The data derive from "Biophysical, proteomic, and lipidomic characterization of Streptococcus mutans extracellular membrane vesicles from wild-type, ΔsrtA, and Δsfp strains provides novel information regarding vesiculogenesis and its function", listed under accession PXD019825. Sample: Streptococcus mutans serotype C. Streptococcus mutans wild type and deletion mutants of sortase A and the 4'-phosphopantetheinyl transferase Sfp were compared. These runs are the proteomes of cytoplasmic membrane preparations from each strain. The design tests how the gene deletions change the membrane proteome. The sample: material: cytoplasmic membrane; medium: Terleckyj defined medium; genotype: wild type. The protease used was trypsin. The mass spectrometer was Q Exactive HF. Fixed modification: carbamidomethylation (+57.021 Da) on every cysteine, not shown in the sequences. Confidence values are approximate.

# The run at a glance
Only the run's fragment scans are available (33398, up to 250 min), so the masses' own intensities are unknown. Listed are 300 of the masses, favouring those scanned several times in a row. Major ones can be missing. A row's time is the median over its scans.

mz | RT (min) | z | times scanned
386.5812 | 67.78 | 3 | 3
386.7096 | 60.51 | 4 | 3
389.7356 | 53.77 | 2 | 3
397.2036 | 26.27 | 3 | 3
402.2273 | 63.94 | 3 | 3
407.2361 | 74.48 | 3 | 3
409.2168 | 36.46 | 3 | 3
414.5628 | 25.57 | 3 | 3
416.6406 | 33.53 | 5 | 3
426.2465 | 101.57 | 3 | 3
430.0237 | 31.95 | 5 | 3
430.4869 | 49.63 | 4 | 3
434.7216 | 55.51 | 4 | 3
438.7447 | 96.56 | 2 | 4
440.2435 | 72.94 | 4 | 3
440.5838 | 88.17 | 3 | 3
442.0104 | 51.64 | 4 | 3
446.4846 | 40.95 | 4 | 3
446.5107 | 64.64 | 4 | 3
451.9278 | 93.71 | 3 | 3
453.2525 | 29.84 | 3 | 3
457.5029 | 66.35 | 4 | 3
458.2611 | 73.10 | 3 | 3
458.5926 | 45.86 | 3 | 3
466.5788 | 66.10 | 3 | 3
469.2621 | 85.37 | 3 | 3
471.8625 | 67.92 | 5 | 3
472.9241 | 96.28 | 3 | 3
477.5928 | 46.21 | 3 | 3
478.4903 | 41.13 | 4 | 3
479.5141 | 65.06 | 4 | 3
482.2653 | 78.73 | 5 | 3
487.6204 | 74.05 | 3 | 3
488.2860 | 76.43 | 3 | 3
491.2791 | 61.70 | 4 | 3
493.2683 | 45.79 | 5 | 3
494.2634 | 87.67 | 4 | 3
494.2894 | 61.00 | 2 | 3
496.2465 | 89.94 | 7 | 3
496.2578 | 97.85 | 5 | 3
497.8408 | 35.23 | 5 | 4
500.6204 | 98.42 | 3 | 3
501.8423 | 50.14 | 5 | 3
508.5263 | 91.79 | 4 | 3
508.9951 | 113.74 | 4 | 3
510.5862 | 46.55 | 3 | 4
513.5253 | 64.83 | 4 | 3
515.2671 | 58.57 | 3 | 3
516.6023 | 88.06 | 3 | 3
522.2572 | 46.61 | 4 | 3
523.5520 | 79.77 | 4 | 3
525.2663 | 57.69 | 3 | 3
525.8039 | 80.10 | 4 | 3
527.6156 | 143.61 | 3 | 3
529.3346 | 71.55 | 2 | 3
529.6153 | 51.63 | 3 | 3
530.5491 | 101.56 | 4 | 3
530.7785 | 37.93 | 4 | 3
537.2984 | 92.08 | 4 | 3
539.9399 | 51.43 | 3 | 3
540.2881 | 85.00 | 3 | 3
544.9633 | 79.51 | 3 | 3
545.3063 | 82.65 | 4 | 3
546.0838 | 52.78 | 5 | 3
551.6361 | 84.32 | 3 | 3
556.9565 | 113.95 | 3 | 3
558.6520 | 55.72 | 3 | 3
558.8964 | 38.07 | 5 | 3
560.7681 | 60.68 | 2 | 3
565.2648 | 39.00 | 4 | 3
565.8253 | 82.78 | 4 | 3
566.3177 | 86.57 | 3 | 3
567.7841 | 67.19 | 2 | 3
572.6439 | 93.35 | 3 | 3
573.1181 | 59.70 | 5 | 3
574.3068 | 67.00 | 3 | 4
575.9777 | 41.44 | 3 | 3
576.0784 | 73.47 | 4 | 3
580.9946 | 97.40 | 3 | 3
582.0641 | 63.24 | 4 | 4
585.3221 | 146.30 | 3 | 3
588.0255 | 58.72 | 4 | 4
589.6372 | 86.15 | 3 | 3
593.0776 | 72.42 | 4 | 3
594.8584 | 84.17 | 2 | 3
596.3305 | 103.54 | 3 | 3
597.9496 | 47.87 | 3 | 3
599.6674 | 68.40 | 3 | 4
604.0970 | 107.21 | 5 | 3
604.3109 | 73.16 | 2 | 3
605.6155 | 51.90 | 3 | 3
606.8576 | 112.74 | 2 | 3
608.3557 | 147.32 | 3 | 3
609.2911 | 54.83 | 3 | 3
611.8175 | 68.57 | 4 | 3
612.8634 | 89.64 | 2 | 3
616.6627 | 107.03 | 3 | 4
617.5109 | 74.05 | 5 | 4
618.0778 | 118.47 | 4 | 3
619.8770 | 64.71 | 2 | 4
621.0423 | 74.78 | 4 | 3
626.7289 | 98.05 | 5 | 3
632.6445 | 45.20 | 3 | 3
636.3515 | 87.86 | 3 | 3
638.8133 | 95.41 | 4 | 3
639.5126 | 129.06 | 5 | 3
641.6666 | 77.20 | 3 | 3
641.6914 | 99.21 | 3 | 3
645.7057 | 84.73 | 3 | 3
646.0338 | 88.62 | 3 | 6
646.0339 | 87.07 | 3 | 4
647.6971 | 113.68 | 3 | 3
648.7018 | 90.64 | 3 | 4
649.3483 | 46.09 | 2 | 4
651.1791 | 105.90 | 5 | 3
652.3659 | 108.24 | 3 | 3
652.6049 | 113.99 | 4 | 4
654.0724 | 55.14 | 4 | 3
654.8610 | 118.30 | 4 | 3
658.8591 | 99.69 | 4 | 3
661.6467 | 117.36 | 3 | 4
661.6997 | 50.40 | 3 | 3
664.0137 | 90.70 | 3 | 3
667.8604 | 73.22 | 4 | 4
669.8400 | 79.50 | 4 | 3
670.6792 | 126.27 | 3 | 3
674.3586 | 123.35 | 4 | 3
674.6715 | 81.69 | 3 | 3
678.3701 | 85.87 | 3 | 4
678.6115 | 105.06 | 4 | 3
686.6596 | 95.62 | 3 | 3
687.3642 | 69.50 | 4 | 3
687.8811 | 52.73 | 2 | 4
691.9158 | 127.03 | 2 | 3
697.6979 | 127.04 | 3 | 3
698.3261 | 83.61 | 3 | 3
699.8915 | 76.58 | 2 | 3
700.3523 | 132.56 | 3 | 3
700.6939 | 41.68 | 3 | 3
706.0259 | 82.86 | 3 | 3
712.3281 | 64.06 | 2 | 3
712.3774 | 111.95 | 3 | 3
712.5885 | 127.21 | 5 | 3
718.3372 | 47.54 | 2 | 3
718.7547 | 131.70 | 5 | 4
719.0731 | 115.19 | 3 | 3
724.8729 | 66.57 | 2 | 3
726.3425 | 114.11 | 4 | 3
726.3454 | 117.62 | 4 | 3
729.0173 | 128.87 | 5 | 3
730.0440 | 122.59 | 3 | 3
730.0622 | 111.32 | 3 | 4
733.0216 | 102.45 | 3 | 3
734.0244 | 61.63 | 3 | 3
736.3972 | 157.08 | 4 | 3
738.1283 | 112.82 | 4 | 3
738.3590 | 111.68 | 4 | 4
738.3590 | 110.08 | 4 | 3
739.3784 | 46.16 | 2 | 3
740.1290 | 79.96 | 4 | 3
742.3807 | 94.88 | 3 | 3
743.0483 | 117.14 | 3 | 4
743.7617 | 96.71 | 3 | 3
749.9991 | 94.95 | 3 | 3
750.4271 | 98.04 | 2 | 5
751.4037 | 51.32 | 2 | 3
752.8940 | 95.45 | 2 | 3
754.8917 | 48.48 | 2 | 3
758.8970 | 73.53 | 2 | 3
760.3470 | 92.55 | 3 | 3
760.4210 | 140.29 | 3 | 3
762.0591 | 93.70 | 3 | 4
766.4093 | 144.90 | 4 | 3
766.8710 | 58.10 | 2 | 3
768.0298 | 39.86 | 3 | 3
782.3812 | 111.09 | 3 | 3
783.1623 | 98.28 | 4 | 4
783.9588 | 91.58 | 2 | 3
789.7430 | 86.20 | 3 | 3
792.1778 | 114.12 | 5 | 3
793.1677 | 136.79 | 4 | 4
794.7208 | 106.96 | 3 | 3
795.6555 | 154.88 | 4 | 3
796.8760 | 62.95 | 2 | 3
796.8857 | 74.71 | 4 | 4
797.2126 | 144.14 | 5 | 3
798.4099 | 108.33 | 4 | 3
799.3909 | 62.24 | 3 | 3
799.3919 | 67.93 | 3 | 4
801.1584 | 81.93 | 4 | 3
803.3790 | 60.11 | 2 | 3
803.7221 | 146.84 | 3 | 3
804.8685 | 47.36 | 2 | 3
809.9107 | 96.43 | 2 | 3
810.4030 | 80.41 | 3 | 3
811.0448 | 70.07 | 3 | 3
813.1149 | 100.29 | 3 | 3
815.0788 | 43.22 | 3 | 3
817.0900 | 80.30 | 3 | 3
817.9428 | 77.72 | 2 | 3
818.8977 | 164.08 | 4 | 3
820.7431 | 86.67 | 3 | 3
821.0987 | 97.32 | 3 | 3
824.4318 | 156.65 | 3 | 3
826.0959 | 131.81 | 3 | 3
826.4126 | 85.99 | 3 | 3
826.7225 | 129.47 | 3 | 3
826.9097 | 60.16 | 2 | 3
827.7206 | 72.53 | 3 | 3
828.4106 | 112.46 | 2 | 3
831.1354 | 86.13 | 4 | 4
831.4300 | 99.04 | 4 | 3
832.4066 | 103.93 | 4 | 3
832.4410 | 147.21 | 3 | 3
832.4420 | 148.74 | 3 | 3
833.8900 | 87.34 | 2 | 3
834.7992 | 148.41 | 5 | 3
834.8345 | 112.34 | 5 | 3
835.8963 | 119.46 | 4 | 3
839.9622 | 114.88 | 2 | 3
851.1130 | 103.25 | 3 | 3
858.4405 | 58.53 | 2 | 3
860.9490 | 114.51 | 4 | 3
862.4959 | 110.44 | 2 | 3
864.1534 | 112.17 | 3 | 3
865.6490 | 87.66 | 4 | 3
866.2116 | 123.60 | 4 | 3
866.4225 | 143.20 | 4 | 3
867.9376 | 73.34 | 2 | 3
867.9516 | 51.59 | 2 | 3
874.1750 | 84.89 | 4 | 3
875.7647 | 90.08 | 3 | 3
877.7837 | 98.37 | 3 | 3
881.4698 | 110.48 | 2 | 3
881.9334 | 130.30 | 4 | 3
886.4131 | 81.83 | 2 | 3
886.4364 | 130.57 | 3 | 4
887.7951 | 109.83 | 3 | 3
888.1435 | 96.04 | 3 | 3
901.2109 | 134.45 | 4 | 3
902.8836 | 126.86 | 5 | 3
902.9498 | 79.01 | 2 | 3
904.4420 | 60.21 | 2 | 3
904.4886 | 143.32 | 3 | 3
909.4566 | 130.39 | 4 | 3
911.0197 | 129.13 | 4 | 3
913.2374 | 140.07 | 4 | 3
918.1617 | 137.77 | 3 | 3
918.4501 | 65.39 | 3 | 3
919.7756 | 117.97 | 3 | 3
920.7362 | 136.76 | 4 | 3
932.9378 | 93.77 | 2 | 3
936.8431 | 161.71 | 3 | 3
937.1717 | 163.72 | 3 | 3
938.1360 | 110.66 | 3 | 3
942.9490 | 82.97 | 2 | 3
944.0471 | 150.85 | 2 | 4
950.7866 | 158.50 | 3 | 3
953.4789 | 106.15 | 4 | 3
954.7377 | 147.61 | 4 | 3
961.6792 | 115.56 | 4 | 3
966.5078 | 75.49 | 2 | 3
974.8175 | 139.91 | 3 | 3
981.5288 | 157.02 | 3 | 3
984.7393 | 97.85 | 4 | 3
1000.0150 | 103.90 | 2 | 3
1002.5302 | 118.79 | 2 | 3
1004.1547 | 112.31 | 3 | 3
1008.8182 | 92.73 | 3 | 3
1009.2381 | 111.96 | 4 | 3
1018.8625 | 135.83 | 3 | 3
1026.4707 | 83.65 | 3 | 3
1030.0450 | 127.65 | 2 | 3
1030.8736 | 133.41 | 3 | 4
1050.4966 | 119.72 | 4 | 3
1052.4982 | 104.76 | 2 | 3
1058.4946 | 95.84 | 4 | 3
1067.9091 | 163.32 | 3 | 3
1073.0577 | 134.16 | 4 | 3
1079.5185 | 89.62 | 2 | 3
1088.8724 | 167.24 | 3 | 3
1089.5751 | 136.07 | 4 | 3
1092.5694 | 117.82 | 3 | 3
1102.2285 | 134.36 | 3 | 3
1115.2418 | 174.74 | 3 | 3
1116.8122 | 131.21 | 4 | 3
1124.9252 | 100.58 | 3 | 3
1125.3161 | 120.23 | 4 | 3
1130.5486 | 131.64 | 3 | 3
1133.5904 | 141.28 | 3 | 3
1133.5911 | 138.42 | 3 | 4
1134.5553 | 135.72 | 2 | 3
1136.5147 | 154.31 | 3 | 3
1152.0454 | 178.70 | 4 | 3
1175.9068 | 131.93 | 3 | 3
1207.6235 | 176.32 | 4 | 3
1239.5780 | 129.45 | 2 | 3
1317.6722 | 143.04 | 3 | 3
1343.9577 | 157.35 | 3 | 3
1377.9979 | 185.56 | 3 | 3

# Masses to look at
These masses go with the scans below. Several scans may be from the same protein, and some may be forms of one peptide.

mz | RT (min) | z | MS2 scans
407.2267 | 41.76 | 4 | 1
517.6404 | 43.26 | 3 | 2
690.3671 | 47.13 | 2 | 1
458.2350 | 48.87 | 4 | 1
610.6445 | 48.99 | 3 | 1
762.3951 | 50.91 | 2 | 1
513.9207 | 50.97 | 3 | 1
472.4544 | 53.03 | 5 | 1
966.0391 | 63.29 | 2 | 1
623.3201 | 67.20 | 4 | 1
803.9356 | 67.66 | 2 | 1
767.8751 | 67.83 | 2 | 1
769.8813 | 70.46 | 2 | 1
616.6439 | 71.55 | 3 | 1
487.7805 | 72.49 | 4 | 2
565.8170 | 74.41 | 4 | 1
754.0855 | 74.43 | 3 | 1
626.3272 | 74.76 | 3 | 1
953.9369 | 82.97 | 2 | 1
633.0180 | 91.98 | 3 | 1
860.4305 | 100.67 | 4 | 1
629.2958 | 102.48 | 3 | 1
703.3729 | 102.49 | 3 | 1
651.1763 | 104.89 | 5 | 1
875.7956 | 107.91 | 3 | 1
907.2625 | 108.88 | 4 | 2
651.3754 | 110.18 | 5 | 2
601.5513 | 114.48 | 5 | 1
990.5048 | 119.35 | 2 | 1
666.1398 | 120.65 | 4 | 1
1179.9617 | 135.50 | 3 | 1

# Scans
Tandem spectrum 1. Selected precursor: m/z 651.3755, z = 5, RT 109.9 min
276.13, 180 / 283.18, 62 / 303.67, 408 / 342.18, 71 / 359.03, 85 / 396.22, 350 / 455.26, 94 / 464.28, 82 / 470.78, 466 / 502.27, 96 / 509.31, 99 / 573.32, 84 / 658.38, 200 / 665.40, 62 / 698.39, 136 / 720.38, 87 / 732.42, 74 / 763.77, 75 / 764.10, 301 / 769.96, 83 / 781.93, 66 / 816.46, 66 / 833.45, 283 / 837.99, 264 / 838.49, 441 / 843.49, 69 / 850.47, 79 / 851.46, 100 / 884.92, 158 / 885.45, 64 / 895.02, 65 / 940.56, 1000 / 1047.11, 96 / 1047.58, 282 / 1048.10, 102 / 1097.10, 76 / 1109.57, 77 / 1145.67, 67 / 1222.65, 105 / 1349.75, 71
ID: VGNALPLANIPVGTFIHN[Deamidated]IELKPGKGAELIR
Estimated probability: 65%
Other possibilities: VGNALPLAN[Deamidated]IPVGTFIHNIELKPGKGAELIR [10%]; none of these [25%]
The peaks do not settle the modification site.
Labelled peaks for the first candidate: int(KPG) = 283.18; b4 = 342.18; int(NALP) = 396.22; b5 = 455.26; y9(2+) = 470.78; int(PLANI) = 509.31; y6 = 658.38; b7 = 665.40; y21(3+) = 764.10; y14(2+) = 769.96; b9-17 = 833.45; y15(2+) = 838.49; b9 = 850.47; y16(2+) = 895.02; y9 = 940.56; y19(2+) = 1047.58; y20(2+) = 1097.10; y21(2+) = 1145.67

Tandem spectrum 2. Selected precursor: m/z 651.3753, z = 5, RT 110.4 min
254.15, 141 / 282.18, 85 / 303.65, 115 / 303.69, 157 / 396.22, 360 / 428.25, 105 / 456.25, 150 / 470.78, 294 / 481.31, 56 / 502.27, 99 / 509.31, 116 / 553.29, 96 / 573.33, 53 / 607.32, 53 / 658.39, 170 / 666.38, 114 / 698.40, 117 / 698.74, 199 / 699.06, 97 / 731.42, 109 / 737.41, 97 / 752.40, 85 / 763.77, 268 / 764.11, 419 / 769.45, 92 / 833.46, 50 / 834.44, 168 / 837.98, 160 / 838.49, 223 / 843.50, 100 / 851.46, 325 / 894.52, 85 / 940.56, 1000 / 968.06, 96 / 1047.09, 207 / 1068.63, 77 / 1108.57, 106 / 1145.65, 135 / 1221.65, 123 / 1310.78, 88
ID: VGN[Deamidated]ALPLANIPVGTFIHNIELKPGKGAELIR
Estimated probability: 90%
Labelled peaks: int(PVG) = 254.15; int(PLAN) = 396.22; a5 = 428.25; b5 = 456.25; y9(2+) = 470.78; int(PLANI) = 509.31; b6 = 553.29; y6 = 658.39; b7 = 666.38; y19(3+) = 698.40; y19(3+) iso1 = 698.74; y20(3+) = 731.42; b8 = 737.41; y21(3+) = 763.77; y21(3+) iso1 = 764.11; y14(2+) = 769.45; b9-18 = 833.46; b9-17 = 834.44; y15(2+) = 837.98; y15(2+) iso1 = 838.49; y8 = 843.50; b9 = 851.46; y16(2+) = 894.52; y9 = 940.56; y17(2+) = 968.06; y19(2+) = 1047.09; y10 = 1068.63; y12 = 1310.78

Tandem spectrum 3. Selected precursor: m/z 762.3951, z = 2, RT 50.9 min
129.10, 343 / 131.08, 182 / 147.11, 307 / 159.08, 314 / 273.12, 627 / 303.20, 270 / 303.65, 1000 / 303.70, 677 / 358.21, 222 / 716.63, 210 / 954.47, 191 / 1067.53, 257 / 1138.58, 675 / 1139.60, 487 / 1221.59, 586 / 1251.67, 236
ID: SANIALIHYTDGVK with a sodium ion in place of a proton (+21.982 Da); the site is not settled
Estimated probability: 90%
Labelled peaks: y1-18 = 129.10; a2 = 131.08; y1 = 147.11; b2 = 159.08; b3 = 273.12; y3 = 303.20; y8 = 954.47; y10 = 1138.58; b11 = 1221.59; y11 = 1251.67

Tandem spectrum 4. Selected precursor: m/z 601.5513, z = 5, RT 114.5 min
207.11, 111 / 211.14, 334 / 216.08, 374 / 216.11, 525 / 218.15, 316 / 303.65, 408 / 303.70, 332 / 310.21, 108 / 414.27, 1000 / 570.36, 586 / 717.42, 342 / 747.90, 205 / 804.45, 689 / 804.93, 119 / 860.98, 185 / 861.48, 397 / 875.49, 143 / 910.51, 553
ID: VDKHSTGGVGDKVTLILVPLVASFGVPVAK
Estimated probability: 90%
Labelled peaks: int(PL) = 211.14; y2 = 218.15; int(LVP) = 310.21; y4 = 414.27; y6 = 570.36; y7 = 717.42; b15(2+) = 747.90; y8 = 804.45; b17(2+) = 860.98; y9 = 875.49; b18(2+) = 910.51

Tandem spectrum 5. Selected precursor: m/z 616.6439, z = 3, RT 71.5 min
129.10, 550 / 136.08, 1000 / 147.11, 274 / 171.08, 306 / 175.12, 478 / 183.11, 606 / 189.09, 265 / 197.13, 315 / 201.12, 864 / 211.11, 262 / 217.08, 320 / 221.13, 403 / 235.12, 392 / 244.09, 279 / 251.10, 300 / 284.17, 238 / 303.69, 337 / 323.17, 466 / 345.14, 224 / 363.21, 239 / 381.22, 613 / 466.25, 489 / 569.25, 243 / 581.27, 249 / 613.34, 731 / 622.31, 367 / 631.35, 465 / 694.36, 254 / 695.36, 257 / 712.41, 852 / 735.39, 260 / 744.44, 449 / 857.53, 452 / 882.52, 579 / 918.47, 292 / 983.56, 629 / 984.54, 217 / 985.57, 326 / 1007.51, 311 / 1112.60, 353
ID: TDQLDYETGIVFYRK
Estimated probability: 99%
Labelled peaks: y1-18 = 129.10; imm(Y) = 136.08; y1 = 147.11; a2 = 189.09; b2 = 217.08; b3 = 345.14; y4 = 613.34; y5 = 712.41; y7 = 882.52; y8 = 983.56; y9 = 1112.60

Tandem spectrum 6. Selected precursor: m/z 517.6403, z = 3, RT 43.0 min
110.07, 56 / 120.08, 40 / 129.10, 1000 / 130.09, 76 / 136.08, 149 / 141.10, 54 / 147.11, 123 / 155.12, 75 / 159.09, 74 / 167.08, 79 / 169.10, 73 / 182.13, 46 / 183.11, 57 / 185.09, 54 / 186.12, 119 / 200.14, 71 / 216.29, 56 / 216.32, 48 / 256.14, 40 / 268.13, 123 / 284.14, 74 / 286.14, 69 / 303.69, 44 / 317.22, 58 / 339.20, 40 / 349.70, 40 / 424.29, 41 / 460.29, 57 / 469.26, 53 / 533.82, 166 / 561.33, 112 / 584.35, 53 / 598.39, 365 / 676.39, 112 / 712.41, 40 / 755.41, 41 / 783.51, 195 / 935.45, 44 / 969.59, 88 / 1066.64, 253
ID: KAPSTPWGKPALGLK
Estimated probability: 99%
Labelled peaks: y1-18 = 129.10; y1-17 = 130.09; y1 = 147.11; imm(W) = 159.09; b2-18 = 182.13; b2-17 = 183.11; b2 = 200.14; int(PST-18) = 268.13; int(PST) = 286.14; y3 = 317.22; int(PALG) = 339.20; int(PWGK) = 469.26; y10(2+) = 533.82; y11(2+) = 584.35; y6 = 598.39; y13(2+) = 676.39; y8 = 783.51; y9 = 969.59; y10 = 1066.64

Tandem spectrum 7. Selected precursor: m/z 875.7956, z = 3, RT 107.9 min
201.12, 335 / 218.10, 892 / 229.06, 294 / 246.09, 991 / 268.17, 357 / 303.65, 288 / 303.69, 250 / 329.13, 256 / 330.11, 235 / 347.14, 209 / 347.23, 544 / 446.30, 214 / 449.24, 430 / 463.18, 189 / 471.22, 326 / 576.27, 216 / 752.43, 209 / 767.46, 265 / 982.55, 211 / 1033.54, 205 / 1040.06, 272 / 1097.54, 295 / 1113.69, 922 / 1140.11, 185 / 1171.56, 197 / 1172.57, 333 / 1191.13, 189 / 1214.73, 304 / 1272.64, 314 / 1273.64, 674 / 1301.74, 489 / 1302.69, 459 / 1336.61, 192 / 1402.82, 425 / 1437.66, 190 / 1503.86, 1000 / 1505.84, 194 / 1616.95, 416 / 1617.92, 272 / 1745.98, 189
ID: NMTSLDFAEITTSTPEKSLLVSLK
Estimated probability: 99%
Labelled peaks: int(SL) = 201.12; a2 = 218.10; b2-17 = 229.06; b2 = 246.09; b3-18 = 329.13; b3-17 = 330.11; b3 = 347.14; y3 = 347.23; y4 = 446.30; int(DFAE) = 463.18; y14(2+) = 752.43; y18(2+) = 982.55; y19(2+) = 1040.06; y10 = 1113.69; y21(2+) = 1140.11; y11 = 1214.73; y13 = 1402.82; y14 = 1503.86; y15 = 1616.95; y16 = 1745.98

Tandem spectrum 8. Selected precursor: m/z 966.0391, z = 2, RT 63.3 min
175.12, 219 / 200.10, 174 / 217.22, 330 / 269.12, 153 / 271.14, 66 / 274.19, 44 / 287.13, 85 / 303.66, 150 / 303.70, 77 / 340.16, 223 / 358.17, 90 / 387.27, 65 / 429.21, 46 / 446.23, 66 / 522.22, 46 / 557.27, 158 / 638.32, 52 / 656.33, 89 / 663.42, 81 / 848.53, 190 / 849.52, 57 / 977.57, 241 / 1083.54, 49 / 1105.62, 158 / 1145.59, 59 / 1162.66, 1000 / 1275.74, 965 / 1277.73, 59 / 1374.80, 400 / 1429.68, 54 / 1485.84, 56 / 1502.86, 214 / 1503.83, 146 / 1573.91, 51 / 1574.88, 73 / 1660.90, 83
ID: AAGASAQVLGQEGKYILVR
Estimated probability: 99%
Labelled peaks: y1 = 175.12; b3 = 200.10; int(SAQ-18) = 269.12; b4 = 271.14; y2 = 274.19; int(SAQ) = 287.13; b5-18 = 340.16; b5 = 358.17; y3 = 387.27; b6 = 429.21; b7 = 557.27; b8-18 = 638.32; b8 = 656.33; y5 = 663.42; y7 = 848.53; y8 = 977.57; b12 = 1083.54; y9 = 1105.62; y10 = 1162.66; y11 = 1275.74; y12 = 1374.80; y13-17 = 1485.84; y13 = 1502.86; y14 = 1573.91

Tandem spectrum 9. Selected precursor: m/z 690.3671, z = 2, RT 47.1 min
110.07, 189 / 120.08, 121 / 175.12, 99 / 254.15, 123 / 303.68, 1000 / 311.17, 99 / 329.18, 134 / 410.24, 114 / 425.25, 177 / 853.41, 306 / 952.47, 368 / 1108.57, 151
ID: ATVGVVGNEQHGLV
Estimated probability: 90%
Labelled peaks: imm(H) = 110.07; b3-18 = 254.15; b4-18 = 311.17; b4 = 329.18; b5-18 = 410.24; y4 = 425.25; y8 = 853.41; y9 = 952.47; y11 = 1108.57

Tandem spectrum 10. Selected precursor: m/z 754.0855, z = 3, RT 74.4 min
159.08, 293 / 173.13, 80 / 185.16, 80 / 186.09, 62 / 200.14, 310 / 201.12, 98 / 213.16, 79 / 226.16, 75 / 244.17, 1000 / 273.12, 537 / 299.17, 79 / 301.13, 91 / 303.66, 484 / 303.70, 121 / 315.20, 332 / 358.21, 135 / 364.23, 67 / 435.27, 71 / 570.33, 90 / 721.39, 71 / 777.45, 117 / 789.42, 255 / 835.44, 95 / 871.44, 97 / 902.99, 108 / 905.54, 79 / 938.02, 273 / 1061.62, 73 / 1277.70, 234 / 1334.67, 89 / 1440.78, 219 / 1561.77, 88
ID: SANIALIHYTDGVKSYIVAPK
Estimated probability: 99%
Labelled peaks: b2 = 159.08; int(IV-28) = 185.16; int(AN) = 186.09; int(IV) = 213.16; y2-18 = 226.16; y2 = 244.17; b3 = 273.12; int(ANI) = 299.17; int(HY) = 301.13; y3 = 315.20; int(LIH) = 364.23; int(ALIH) = 435.27; b6 = 570.33; y7 = 777.45; y14(2+) = 789.42; y8 = 905.54; y17(2+) = 938.02; y10 = 1061.62; y12 = 1277.70; y13 = 1440.78

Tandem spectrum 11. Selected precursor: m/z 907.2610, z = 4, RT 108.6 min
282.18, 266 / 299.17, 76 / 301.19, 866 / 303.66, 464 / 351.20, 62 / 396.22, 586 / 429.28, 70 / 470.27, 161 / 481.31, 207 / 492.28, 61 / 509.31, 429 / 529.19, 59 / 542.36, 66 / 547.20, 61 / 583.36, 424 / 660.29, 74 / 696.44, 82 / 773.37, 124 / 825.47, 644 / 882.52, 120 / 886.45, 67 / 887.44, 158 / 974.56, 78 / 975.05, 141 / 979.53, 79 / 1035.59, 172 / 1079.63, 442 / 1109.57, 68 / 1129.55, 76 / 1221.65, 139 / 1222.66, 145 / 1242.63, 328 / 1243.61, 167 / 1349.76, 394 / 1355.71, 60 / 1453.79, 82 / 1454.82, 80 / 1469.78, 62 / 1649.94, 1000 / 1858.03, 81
ID: IISGSEADIKVGNALPLANIPVGTFIHNIELKPGK
Estimated probability: 90%
Labelled peaks: int(ALP) = 282.18; int(NAL) = 299.17; y3 = 301.19; int(NALP) = 396.22; y4 = 429.28; int(PLANI) = 509.31; y5 = 542.36; b8 = 773.37; y15(2+) = 825.47; b9 = 886.45; y18(2+) = 974.56; y18(2+) iso1 = 975.05; y9 = 1035.59; y20(2+) = 1079.63; b14 = 1355.71; y15 = 1649.94

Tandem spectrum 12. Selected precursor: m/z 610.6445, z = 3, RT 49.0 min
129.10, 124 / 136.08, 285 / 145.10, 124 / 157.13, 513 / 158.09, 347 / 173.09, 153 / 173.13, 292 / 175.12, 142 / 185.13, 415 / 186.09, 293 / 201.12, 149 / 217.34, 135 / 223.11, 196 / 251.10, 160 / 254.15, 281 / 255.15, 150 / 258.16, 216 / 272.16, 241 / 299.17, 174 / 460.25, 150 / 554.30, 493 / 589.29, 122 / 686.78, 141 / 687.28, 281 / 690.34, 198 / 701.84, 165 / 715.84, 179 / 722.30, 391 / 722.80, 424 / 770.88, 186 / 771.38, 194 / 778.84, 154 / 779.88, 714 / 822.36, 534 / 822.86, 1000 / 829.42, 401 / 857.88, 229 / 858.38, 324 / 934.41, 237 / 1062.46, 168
ID: ATVGVVGNEQHGLVNLGK with a calcium ion in place of two protons (+37.947 Da) (unlocalised)
Estimated probability: 40%
Other possibilities: none of these [60%]
Labelled peaks: y1-18 = 129.10; a2 = 145.10; b2 = 173.09; b3-18 = 254.15; b3 = 272.16; y13(2+) = 701.84; y15-18(2+) = 770.88; y15-17(2+) = 771.38; y15(2+) = 779.88; y16(2+) = 829.42

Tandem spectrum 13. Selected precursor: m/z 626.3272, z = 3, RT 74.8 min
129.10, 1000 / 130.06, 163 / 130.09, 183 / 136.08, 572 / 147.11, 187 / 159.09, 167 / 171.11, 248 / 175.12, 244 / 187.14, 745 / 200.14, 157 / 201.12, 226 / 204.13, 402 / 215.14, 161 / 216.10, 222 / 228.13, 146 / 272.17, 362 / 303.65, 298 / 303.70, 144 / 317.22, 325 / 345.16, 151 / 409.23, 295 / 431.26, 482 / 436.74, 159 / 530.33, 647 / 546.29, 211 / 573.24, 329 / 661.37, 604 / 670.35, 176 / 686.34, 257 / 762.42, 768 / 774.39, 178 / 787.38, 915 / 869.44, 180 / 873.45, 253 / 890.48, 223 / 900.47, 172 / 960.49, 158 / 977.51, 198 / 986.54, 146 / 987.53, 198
ID: TLKEAEDLSQTMVNLGK
Estimated probability: 99%
Labelled peaks: y1-18 = 129.10; y1-17 = 130.09; y1 = 147.11; int(LG) = 171.11; a2 = 187.14; int(NL-28) = 200.14; int(LS) = 201.12; y2 = 204.13; b2 = 215.14; int(SQ) = 216.10; int(NL) = 228.13; y3 = 317.22; int(MVN) = 345.16; y4 = 431.26; y8-18(2+) = 436.74; y5 = 530.33; y6 = 661.37; y7 = 762.42; b7 = 787.38; y8-17 = 873.45; y8 = 890.48; b8 = 900.47; y9-17 = 960.49; y9 = 977.51

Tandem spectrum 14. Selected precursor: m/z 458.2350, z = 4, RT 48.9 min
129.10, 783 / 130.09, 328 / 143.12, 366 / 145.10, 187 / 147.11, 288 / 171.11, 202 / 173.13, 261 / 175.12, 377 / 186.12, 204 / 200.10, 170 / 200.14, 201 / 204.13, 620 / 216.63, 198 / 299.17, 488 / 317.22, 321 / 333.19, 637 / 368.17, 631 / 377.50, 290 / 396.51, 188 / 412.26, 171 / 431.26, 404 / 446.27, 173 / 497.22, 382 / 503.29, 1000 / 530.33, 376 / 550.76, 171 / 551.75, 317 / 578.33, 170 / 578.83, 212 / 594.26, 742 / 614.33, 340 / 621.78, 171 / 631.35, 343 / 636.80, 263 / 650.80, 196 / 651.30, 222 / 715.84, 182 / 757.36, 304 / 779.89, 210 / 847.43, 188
ID: ATVGVVGNEQHGLVNLGK with a calcium ion in place of two protons (+37.947 Da); the site is not settled
Estimated probability: 40%
Other possibilities: none of these [60%]
Labelled peaks: y1-18 = 129.10; y1-17 = 130.09; a2 = 145.10; y1 = 147.11; y2-18 = 186.12; y2 = 204.13; y3 = 317.22; y4 = 431.26; y5 = 530.33; b12(2+) = 594.26; b13(2+) = 650.80; b13(2+) iso1 = 651.30; b15(2+) = 757.36; y15(2+) = 779.89

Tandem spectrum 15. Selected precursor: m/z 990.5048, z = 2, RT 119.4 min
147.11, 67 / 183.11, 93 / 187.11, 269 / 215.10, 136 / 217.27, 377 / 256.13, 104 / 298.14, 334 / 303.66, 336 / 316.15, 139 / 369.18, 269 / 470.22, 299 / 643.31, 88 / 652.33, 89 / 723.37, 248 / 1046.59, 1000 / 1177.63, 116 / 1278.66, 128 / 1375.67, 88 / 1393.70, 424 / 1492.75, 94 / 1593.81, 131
ID: DVTATVDTMPLIASSIMSK
Estimated probability: 99%
Labelled peaks: y1 = 147.11; a2 = 187.11; b2 = 215.10; b3-18 = 298.14; b3 = 316.15; b4-18 = 369.18; b5-18 = 470.22; y6 = 652.33; y7 = 723.37; y10 = 1046.59; y11 = 1177.63; y12 = 1278.66; y13-18 = 1375.67; y13 = 1393.70; y14 = 1492.75; y15 = 1593.81

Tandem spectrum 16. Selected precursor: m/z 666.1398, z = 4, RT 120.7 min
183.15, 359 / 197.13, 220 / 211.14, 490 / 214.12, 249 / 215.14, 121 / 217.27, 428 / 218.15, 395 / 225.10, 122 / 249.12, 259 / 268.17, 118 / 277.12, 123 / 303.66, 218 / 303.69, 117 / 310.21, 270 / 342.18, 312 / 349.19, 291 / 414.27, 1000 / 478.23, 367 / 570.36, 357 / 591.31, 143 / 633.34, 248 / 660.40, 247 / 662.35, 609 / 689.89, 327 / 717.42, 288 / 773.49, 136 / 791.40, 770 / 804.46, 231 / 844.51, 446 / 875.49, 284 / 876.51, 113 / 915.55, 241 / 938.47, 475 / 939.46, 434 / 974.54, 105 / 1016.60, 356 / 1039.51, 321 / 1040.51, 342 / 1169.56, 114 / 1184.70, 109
Relative to scan 4, the neutral mass is about 342.19 Da lighter. The peaks in common include scan 4's y2, y4, y6, y7, y8 and y9. Shifted by that mass, divided by the ion's charge: scan 4's b17(2+) to 689.89 (b14(2+) here).
ID: HSTGGVGDKVTLILVPLVASFGVPVAK
Estimated probability: 90%
Labelled peaks: y2 = 218.15; b2 = 225.10; int(PVA) = 268.17; int(LVP) = 310.21; y4 = 414.27; y6 = 570.36; b13(2+) = 633.34; b14(2+) = 689.89; y7 = 717.42; y8 = 804.46; y9 = 875.49; b10 = 938.47; b11 = 1039.51; b11 iso1 = 1040.51; y12 = 1184.70
Probable co-eluting peptide: VNQIGTLTETFEAIEMAK, charge 3, m/z 665.67; its peaks: b2 = 214.12; b3 = 342.18; y3 = 349.19; y4 = 478.23; y5 = 591.31; y6 = 662.35; y7 = 791.40

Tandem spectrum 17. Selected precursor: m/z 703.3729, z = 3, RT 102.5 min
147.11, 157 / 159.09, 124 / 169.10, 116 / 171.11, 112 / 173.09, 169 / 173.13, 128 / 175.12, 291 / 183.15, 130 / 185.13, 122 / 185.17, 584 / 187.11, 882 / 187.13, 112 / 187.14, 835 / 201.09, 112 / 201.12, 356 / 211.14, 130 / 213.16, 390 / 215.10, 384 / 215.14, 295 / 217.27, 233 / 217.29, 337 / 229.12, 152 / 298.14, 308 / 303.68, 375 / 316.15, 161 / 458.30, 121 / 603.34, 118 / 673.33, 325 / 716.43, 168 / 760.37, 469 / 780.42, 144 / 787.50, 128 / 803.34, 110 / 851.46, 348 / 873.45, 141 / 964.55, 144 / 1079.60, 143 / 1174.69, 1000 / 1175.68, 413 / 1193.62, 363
Against scan 15, the neutral mass is about 128.10 Da heavier. Shared peaks include scan 15's b2, b3 and y1. Shifted by that mass: that scan's y6 to 780.42 (y7 here), y7 to 851.46 (y8 here), y10 to 1174.69 (y11 here).
ID: DVTATVDTMPLIASSIMSKK
Estimated probability: 90%
Labelled peaks: y1 = 147.11; a2 = 187.11; b2 = 215.10; b3-18 = 298.14; y5(2+) = 303.68; b3 = 316.15; y7 = 780.42; y8 = 851.46; y9 = 964.55; y11 = 1174.69

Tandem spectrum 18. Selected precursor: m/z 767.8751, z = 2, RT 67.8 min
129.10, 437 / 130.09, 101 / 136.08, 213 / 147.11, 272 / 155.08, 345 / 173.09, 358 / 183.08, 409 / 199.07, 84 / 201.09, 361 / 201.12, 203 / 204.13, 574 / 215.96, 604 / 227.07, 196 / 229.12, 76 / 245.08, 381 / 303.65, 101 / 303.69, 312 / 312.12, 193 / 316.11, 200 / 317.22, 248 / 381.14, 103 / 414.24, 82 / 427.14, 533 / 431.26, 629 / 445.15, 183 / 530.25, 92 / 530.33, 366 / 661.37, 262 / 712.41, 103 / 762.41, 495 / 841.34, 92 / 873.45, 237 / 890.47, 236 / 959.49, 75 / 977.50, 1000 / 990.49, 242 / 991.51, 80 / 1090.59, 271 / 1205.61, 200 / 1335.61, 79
Relative to scan 13, the neutral mass is about 342.22 Da lighter. Shared peaks include that scan's y2, y3, y4, y5, y6, y7, y8 and y9. Moved by the same mass: scan 13's b7 to 445.15 (b4 here).
ID: EAEDLSQTMVNLGK
Estimated probability: 99%
Labelled peaks: y1-18 = 129.10; y1-17 = 130.09; y1 = 147.11; a2 = 173.09; b2-18 = 183.08; b2 = 201.09; int(LS) = 201.12; y2 = 204.13; int(ED-18) = 227.07; int(DL) = 229.12; int(ED) = 245.08; b3-18 = 312.12; int(AED) = 316.11; y3 = 317.22; y4-17 = 414.24; b4-18 = 427.14; y4 = 431.26; b4 = 445.15; y5 = 530.33; y6 = 661.37; y7 = 762.41; y8-17 = 873.45; y8 = 890.47; y9-18 = 959.49; y9 = 977.50; y10 = 1090.59; y11 = 1205.61

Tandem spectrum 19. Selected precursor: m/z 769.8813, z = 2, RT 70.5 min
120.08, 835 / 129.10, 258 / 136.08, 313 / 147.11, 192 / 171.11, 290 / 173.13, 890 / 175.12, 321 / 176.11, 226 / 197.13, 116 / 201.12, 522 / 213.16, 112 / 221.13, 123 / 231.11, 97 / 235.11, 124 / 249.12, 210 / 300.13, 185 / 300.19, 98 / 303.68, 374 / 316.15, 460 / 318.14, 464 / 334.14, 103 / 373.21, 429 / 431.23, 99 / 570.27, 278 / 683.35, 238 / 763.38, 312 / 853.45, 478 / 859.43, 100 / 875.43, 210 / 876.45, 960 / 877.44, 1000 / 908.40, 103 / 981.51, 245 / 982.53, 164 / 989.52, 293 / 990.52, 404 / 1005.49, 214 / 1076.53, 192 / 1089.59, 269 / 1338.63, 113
ID: SLDFAEITTSTPEK
Estimated probability: 99%
Labelled peaks: imm(F) = 120.08; y1-18 = 129.10; y1 = 147.11; a2 = 173.13; b2 = 201.12; b3 = 316.15; int(DFA) = 334.14; y3 = 373.21; y7 = 763.38; y8-17 = 859.43; y8 = 876.45; b8 = 877.44; y9 = 1005.49; y10 = 1076.53; y12 = 1338.63

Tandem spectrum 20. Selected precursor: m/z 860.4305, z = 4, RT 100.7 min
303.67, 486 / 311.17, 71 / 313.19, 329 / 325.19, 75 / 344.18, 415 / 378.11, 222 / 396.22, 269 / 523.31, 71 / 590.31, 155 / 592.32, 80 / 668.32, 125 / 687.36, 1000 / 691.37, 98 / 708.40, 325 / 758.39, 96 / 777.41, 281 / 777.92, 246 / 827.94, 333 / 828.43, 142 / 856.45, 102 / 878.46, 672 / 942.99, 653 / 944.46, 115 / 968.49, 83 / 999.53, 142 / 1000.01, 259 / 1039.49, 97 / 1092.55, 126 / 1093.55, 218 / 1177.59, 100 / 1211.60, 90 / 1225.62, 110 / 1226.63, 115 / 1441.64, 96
ID: none found

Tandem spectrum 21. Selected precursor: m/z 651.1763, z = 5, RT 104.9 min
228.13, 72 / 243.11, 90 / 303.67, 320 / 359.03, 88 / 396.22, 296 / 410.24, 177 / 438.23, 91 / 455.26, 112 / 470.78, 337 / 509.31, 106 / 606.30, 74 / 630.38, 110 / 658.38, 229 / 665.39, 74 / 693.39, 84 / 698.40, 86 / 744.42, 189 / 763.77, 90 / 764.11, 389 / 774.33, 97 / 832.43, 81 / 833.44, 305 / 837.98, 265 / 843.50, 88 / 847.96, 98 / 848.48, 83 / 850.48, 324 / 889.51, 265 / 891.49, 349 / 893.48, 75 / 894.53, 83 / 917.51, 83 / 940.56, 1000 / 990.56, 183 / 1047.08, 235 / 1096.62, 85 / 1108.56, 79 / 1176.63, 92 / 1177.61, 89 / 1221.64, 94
Relative to scan 2, this peptide measures about 1.00 Da lighter. The peaks in common include scan 2's y8, y9, y9(2+), y15(2+), y16(2+), y19(2+), y19(3+) and y21(3+). Moved by the same mass: scan 2's b5 to 455.26, b7 to 665.39, b9 to 850.48.
ID: VGNALPLANIPVGTFIHNIELKPGKGAELIR
Estimated probability: 90%
Labelled peaks: int(NI) = 228.13; int(GNA) = 243.11; int(NALP) = 396.22; b5-17 = 438.23; b5 = 455.26; y9(2+) = 470.78; int(PLANI) = 509.31; y6 = 658.38; b7 = 665.39; y19(3+) = 698.40; y21(3+) = 763.77; b9-17 = 833.44; y15(2+) = 837.98; y8 = 843.50; b9 = 850.48; y16(2+) = 894.53; y9 = 940.56; y19(2+) = 1047.08; y20(2+) = 1096.62

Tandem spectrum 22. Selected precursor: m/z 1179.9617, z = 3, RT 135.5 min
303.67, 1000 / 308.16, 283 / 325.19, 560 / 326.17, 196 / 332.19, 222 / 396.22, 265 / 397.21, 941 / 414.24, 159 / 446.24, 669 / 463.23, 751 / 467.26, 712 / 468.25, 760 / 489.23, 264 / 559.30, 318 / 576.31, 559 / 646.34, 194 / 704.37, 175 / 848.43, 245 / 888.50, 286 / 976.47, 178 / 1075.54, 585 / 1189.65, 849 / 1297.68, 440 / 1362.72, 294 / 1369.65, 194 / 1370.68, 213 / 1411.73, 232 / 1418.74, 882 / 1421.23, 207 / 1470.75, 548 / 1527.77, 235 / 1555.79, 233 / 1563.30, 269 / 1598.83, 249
ID: QTIAAITDMSQPLGQAIGNRLEVLEALQIMQGK
Estimated probability: 90%
Labelled peaks: b3-18 = 325.19; b3-17 = 326.17; y3 = 332.19; b4-18 = 396.22; b4-17 = 397.21; b4 = 414.24; y4 = 463.23; b5-18 = 467.26; b5-17 = 468.25; y5 = 576.31; y6 = 704.37; y8 = 888.50; y22(2+) = 1189.65; y25(2+) = 1362.72; b13 = 1370.68; y26-17(2+) = 1411.73; y27(2+) = 1470.75; a15 = 1527.77; b15 = 1555.79

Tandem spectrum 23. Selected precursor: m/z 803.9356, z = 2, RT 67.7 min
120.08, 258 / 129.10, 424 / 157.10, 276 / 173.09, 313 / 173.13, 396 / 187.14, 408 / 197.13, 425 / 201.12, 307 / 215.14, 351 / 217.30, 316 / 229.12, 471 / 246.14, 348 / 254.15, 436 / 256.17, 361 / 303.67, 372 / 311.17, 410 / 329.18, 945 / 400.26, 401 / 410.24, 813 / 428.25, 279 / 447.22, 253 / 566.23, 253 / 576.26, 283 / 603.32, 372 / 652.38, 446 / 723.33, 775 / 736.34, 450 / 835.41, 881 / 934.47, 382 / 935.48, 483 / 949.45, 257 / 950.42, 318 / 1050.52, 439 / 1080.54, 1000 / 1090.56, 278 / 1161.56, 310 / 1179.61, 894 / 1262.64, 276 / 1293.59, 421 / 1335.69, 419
Compared with scan 9, the neutral mass is about 227.14 Da heavier. The peaks in common include that scan's b4. Moved by the same mass: that scan's y4 to 652.38 (y6 here), y8 to 1080.54 (y10 here), y9 to 1179.61 (y11 here), y11 to 1335.69 (y13 here).
ID: ATVGVVGNEQHGLVNL
Estimated probability: 99%
Labelled peaks: int(VG-28) = 129.10; int(VG) = 157.10; b2 = 173.09; int(TV-28) = 173.13; int(TV) = 201.12; y2-17 = 229.12; y2 = 246.14; b3-18 = 254.15; int(VGV) = 256.17; b4-18 = 311.17; b4 = 329.18; a5 = 400.26; b5-18 = 410.24; b5 = 428.25; y6 = 652.38; y10 = 1080.54; y11 = 1179.61; b13 = 1262.64; y13 = 1335.69

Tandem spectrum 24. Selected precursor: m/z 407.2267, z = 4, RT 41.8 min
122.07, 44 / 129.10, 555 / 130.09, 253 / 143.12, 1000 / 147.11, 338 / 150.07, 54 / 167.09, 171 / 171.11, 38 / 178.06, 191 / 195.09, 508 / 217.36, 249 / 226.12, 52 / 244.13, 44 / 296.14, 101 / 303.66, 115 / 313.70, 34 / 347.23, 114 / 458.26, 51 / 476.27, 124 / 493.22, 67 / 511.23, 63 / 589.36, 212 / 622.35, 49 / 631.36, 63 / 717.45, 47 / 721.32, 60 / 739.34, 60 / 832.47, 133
ID: GLGHTGGTLDKLESIK
Estimated probability: 99%
Labelled peaks: y1-18 = 129.10; y1-17 = 130.09; a2 = 143.12; y1 = 147.11; int(GH-28) = 167.09; b2 = 171.11; int(GH) = 195.09; int(DK) = 244.13; int(GHT) = 296.14; y3 = 347.23; y4-18 = 458.26; y4 = 476.27; y5 = 589.36; y12-18(2+) = 622.35; y12(2+) = 631.36; y6 = 717.45; y7 = 832.47

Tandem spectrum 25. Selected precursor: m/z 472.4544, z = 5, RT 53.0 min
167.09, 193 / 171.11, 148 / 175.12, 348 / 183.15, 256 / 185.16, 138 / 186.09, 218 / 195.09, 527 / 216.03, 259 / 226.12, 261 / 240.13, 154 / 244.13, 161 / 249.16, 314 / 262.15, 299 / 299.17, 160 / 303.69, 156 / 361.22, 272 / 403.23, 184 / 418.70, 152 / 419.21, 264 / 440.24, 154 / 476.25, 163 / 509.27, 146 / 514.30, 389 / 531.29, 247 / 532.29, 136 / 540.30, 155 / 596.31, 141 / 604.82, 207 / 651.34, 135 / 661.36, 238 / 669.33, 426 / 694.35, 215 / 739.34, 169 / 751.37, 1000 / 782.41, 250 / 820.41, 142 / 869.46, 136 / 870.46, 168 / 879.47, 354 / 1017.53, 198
ID: GLGHTGGTLDKLESIKGYQVER
Estimated probability: 90%
Labelled peaks: b2 = 171.11; y1 = 175.12; y3 = 403.23; y7(2+) = 440.24; y4 = 531.29; y9(2+) = 540.30; y10(2+) = 604.82; y11(2+) = 661.36; y5 = 694.35; y6 = 751.37; y7 = 879.47

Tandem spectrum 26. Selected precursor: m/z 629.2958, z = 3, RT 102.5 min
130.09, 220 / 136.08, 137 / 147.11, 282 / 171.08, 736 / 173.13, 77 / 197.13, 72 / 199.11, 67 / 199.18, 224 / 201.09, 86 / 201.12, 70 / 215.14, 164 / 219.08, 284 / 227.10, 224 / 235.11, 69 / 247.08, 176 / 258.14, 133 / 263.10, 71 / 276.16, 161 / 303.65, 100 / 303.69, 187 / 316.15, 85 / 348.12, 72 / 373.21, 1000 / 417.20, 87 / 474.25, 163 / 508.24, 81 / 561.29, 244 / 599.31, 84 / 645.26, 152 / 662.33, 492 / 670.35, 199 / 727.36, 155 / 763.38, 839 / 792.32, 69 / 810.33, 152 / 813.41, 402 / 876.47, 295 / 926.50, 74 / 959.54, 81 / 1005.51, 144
Against scan 19, this peptide measures about 347.12 Da heavier. Shared peaks include scan 19's y1, y3, y7, y8 and y9.
ID: N[Deamidated]MTSLDFAEITTSTPEK
Estimated probability: 98%
Labelled peaks: y1-17 = 130.09; y1 = 147.11; int(SL-28) = 173.13; int(IT-18) = 197.13; int(TP) = 199.11; int(AE) = 201.09; int(SL) = 201.12; int(IT) = 215.14; a2 = 219.08; int(PE) = 227.10; int(DF-28) = 235.11; b2 = 247.08; y2-18 = 258.14; int(DF) = 263.10; y2 = 276.16; int(SLD) = 316.15; b3 = 348.12; y3 = 373.21; int(TSLD) = 417.20; y4 = 474.25; y5 = 561.29; b6-18 = 645.26; y6 = 662.33; y7 = 763.38; b7-18 = 792.32; b7 = 810.33; y8 = 876.47; y9 = 1005.51

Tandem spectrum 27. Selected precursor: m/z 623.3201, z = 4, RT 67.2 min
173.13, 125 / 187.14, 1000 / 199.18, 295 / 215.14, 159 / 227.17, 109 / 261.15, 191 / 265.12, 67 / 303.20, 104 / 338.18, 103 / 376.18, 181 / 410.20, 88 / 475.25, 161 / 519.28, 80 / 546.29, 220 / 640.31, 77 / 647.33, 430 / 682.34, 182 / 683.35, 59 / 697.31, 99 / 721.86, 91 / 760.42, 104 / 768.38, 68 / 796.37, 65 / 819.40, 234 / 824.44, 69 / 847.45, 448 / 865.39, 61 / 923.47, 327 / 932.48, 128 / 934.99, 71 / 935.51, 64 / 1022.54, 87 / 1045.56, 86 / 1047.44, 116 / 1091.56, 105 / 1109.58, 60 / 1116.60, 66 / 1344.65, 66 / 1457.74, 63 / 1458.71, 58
ID: TIEYDPNRSANIALIHYTDGVK
Estimated probability: 90%
Labelled peaks: a2 = 187.14; b2 = 215.14; y3 = 303.20; y7(2+) = 410.20; y5 = 519.28; y6 = 682.34; y7 = 819.40; y8 = 932.48; y17(2+) = 934.99; y9 = 1045.56; y10 = 1116.60

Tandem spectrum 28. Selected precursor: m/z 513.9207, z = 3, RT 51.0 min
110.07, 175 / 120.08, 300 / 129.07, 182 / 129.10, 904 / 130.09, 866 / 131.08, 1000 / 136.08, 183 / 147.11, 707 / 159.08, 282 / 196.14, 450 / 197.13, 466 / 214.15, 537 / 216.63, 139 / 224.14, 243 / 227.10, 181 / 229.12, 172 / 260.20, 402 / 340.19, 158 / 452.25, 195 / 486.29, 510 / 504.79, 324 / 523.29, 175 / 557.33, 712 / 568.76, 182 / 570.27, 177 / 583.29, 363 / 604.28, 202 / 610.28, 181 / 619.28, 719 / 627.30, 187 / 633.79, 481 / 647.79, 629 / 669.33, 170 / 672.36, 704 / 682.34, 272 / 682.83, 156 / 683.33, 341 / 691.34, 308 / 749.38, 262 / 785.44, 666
ID: unidentified

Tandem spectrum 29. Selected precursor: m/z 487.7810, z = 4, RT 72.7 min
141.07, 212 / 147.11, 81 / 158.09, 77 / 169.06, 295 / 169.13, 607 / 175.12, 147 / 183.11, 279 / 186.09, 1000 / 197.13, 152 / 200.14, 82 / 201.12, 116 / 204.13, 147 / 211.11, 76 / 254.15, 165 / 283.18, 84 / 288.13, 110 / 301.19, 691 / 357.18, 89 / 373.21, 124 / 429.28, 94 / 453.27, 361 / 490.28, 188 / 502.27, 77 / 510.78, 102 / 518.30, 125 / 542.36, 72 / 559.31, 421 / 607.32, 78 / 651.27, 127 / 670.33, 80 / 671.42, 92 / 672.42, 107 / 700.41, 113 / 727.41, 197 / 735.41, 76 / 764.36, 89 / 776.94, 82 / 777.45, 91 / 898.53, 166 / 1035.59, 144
Against scan 11, this peptide measures about 1677.92 Da lighter. Recurring here: that scan's y3, y4, y5 and y9.
ID: ANIPVGTFIHNIELKPGK
Estimated probability: 99%
Labelled peaks: y1 = 147.11; a2 = 158.09; b2-17 = 169.06; int(PV-28) = 169.13; b2 = 186.09; int(PV) = 197.13; y2 = 204.13; int(PVG) = 254.15; y3-18 = 283.18; y3 = 301.19; int(NIE) = 357.18; y4 = 429.28; int(PVGTF) = 502.27; y9(2+) = 518.30; y5 = 542.36; y13(2+) = 727.41; y14(2+) = 776.94; y14(2+) iso1 = 777.45; y8 = 898.53; y9 = 1035.59

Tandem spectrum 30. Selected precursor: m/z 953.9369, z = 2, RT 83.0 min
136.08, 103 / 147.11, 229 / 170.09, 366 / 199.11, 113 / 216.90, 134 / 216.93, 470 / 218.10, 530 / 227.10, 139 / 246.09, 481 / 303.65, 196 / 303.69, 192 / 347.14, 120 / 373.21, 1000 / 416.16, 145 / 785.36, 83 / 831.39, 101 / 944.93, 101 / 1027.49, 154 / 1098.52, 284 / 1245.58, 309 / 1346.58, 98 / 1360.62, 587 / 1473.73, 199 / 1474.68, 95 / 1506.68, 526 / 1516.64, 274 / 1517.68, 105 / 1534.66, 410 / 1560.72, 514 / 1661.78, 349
Compared with scan 7, the neutral mass is about 718.51 Da lighter. Shared peaks include that scan's b2 and b3. Moved by the same mass: scan 7's y16 to 1027.49 (y9 here).
ID: NMTSLDFAEITTSTPEK with a sodium ion in place of a proton (+21.982 Da); the site is not settled
Estimated probability: 90%
Labelled peaks: y1 = 147.11; int(TP) = 199.11; a2 = 218.10; int(PE) = 227.10; b2 = 246.09; b3 = 347.14; y3 = 373.21; b4-18 = 416.16; y15(2+) = 831.39; parent-18(2+) = 944.93; y9 = 1027.49; y10 = 1098.52; y11 = 1245.58; b12 = 1346.58; y12 = 1360.62; y13 = 1473.73; b14-18 = 1516.64; b14 = 1534.66; y14 = 1560.72; y15 = 1661.78

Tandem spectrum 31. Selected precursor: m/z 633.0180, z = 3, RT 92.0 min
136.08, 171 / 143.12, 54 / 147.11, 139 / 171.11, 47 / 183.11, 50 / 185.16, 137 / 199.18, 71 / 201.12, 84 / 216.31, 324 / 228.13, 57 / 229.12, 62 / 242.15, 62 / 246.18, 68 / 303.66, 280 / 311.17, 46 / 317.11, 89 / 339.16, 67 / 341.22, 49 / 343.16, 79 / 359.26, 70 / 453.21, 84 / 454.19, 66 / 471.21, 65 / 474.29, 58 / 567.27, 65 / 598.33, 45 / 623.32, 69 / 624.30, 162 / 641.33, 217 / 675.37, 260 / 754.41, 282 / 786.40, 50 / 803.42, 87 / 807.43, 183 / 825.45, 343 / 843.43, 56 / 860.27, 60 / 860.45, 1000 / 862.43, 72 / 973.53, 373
ID: QVQDIGLAVIGQSNDLVK
Estimated probability: 99%
Labelled peaks: int(IG-28) = 143.12; y1 = 147.11; int(IG) = 171.11; int(DI-28) = 201.12; b2 = 228.13; int(DI) = 229.12; int(GLA) = 242.15; y2 = 246.18; int(SND) = 317.11; b3-17 = 339.16; int(GLAV) = 341.22; int(VQD) = 343.16; y3 = 359.26; b4-18 = 453.21; b4-17 = 454.19; b4 = 471.21; y4 = 474.29; b5-17 = 567.27; b6-18 = 623.32; b6-17 = 624.30; b6 = 641.33; y6 = 675.37; b7 = 754.41; y7-17 = 786.40; y7 = 803.42; b8-18 = 807.43; b8 = 825.45; y8 = 860.45; y9 = 973.53

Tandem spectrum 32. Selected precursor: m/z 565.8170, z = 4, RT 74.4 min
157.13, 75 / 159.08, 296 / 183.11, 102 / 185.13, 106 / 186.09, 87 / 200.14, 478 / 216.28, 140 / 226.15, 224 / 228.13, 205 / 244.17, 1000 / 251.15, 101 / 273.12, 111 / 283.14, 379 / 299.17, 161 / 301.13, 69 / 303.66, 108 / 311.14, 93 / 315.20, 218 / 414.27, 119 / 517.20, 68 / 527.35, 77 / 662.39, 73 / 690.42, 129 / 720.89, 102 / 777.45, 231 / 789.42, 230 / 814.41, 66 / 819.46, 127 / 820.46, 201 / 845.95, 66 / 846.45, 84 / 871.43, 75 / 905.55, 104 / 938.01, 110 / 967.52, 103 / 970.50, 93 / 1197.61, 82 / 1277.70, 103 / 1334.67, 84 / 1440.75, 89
The same neutral mass as scan 10, in a different charge state and at about the same time. Recurring here: that scan's b3, y2, y3, y7, y8, y12, y14(2+) and y17(2+).
ID: SANIALIHYTDGVKSYIVAPK
Estimated probability: 90%
Labelled peaks: int(IA-28) = 157.13; b2 = 159.08; int(IA) = 185.13; int(AN) = 186.09; int(NI-28) = 200.14; y2-18 = 226.15; int(NI) = 228.13; y2 = 244.17; int(IH) = 251.15; b3 = 273.12; int(ANI) = 299.17; int(HY) = 301.13; y3 = 315.20; y4 = 414.27; int(HYTD) = 517.20; y5 = 527.35; y6 = 690.42; y13(2+) = 720.89; y7 = 777.45; y14(2+) = 789.42; b8 = 820.46; y15(2+) = 845.95; y15(2+) iso1 = 846.45; y8 = 905.55; y17(2+) = 938.01; y12 = 1277.70; y13 = 1440.75

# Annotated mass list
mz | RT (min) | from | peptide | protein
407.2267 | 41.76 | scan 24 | GLGHTGGTLDKLESIK | pdp
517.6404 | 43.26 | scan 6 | KAPSTPWGKPALGLK | rplB
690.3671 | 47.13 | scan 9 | ATVGVVGNEQHGLV | rplB
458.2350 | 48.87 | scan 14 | ATVGVVGNEQHGLVNLGK + a calcium ion in place of two protons (+37.947 Da) (site open) (only a guess) | rplB, if the peptide is right
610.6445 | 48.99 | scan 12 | ATVGVVGNEQHGLVNLGK with a calcium ion in place of two protons (+37.947 Da) (unlocalised) (only a guess) | rplB, if the peptide is right
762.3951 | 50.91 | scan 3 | SANIALIHYTDGVK, carrying a sodium ion in place of a proton (+21.982 Da) at an undetermined site | rplB
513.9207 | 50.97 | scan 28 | unassigned | -
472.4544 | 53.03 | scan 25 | GLGHTGGTLDKLESIKGYQVER | pdp
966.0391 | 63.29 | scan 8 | AAGASAQVLGQEGKYILVR | rplB
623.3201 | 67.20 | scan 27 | TIEYDPNRSANIALIHYTDGVK | rplB
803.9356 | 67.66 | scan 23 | ATVGVVGNEQHGLVNL | rplB
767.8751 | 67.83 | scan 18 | EAEDLSQTMVNLGK | pdp
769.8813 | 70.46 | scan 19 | SLDFAEITTSTPEK | rplB
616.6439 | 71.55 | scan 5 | TDQLDYETGIVFYRK | pdp
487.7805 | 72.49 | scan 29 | ANIPVGTFIHNIELKPGK | rplB
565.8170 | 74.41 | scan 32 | SANIALIHYTDGVKSYIVAPK | rplB
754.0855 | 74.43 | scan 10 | SANIALIHYTDGVKSYIVAPK | rplB
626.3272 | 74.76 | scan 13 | TLKEAEDLSQTMVNLGK | pdp
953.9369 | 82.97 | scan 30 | NMTSLDFAEITTSTPEK, carrying a sodium ion in place of a proton (+21.982 Da) at an undetermined site | rplB
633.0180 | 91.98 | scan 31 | QVQDIGLAVIGQSNDLVK | pdp
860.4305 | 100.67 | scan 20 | unassigned | -
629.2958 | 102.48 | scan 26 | N[Deamidated]MTSLDFAEITTSTPEK | rplB
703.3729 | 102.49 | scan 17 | DVTATVDTMPLIASSIMSKK | pdp
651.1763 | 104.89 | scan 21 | VGNALPLANIPVGTFIHNIELKPGKGAELIR | rplB
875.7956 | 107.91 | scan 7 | NMTSLDFAEITTSTPEKSLLVSLK | rplB
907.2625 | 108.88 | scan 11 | IISGSEADIKVGNALPLANIPVGTFIHNIELKPGK | rplB
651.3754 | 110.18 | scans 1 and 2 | VGN[Deamidated]ALPLANIPVGTFIHNIELKPGKGAELIR | rplB
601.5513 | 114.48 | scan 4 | VDKHSTGGVGDKVTLILVPLVASFGVPVAK | pdp
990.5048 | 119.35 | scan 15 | DVTATVDTMPLIASSIMSK | pdp
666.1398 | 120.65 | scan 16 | HSTGGVGDKVTLILVPLVASFGVPVAK | pdp
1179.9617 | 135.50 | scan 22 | QTIAAITDMSQPLGQAIGNRLEVLEALQIMQGK | pdp

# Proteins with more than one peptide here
- Scans 2, 3, 6, 7, 8, 9, 10, 11, 19, 21, 23, 26, 27, 29, 30 and 32: 13 peptides of Large ribosomal subunit protein uL2 (rplB, A0AAX1K108). These scans cover residues 15-38, 80-108, 116-175, 190-205 and 244-258 of its 277 residues. Scans 1, 12 and 14 may belong here too.
- Scans 4, 5, 13, 15, 16, 17, 18, 22, 24, 25 and 31: 11 peptides of Pyrimidine-nucleoside phosphorylase (pdp, Q8DU33). These scans cover residues 79-108, 113-134, 142-159, 169-188, 210-226, 231-263 and 362-376 of its 425 residues.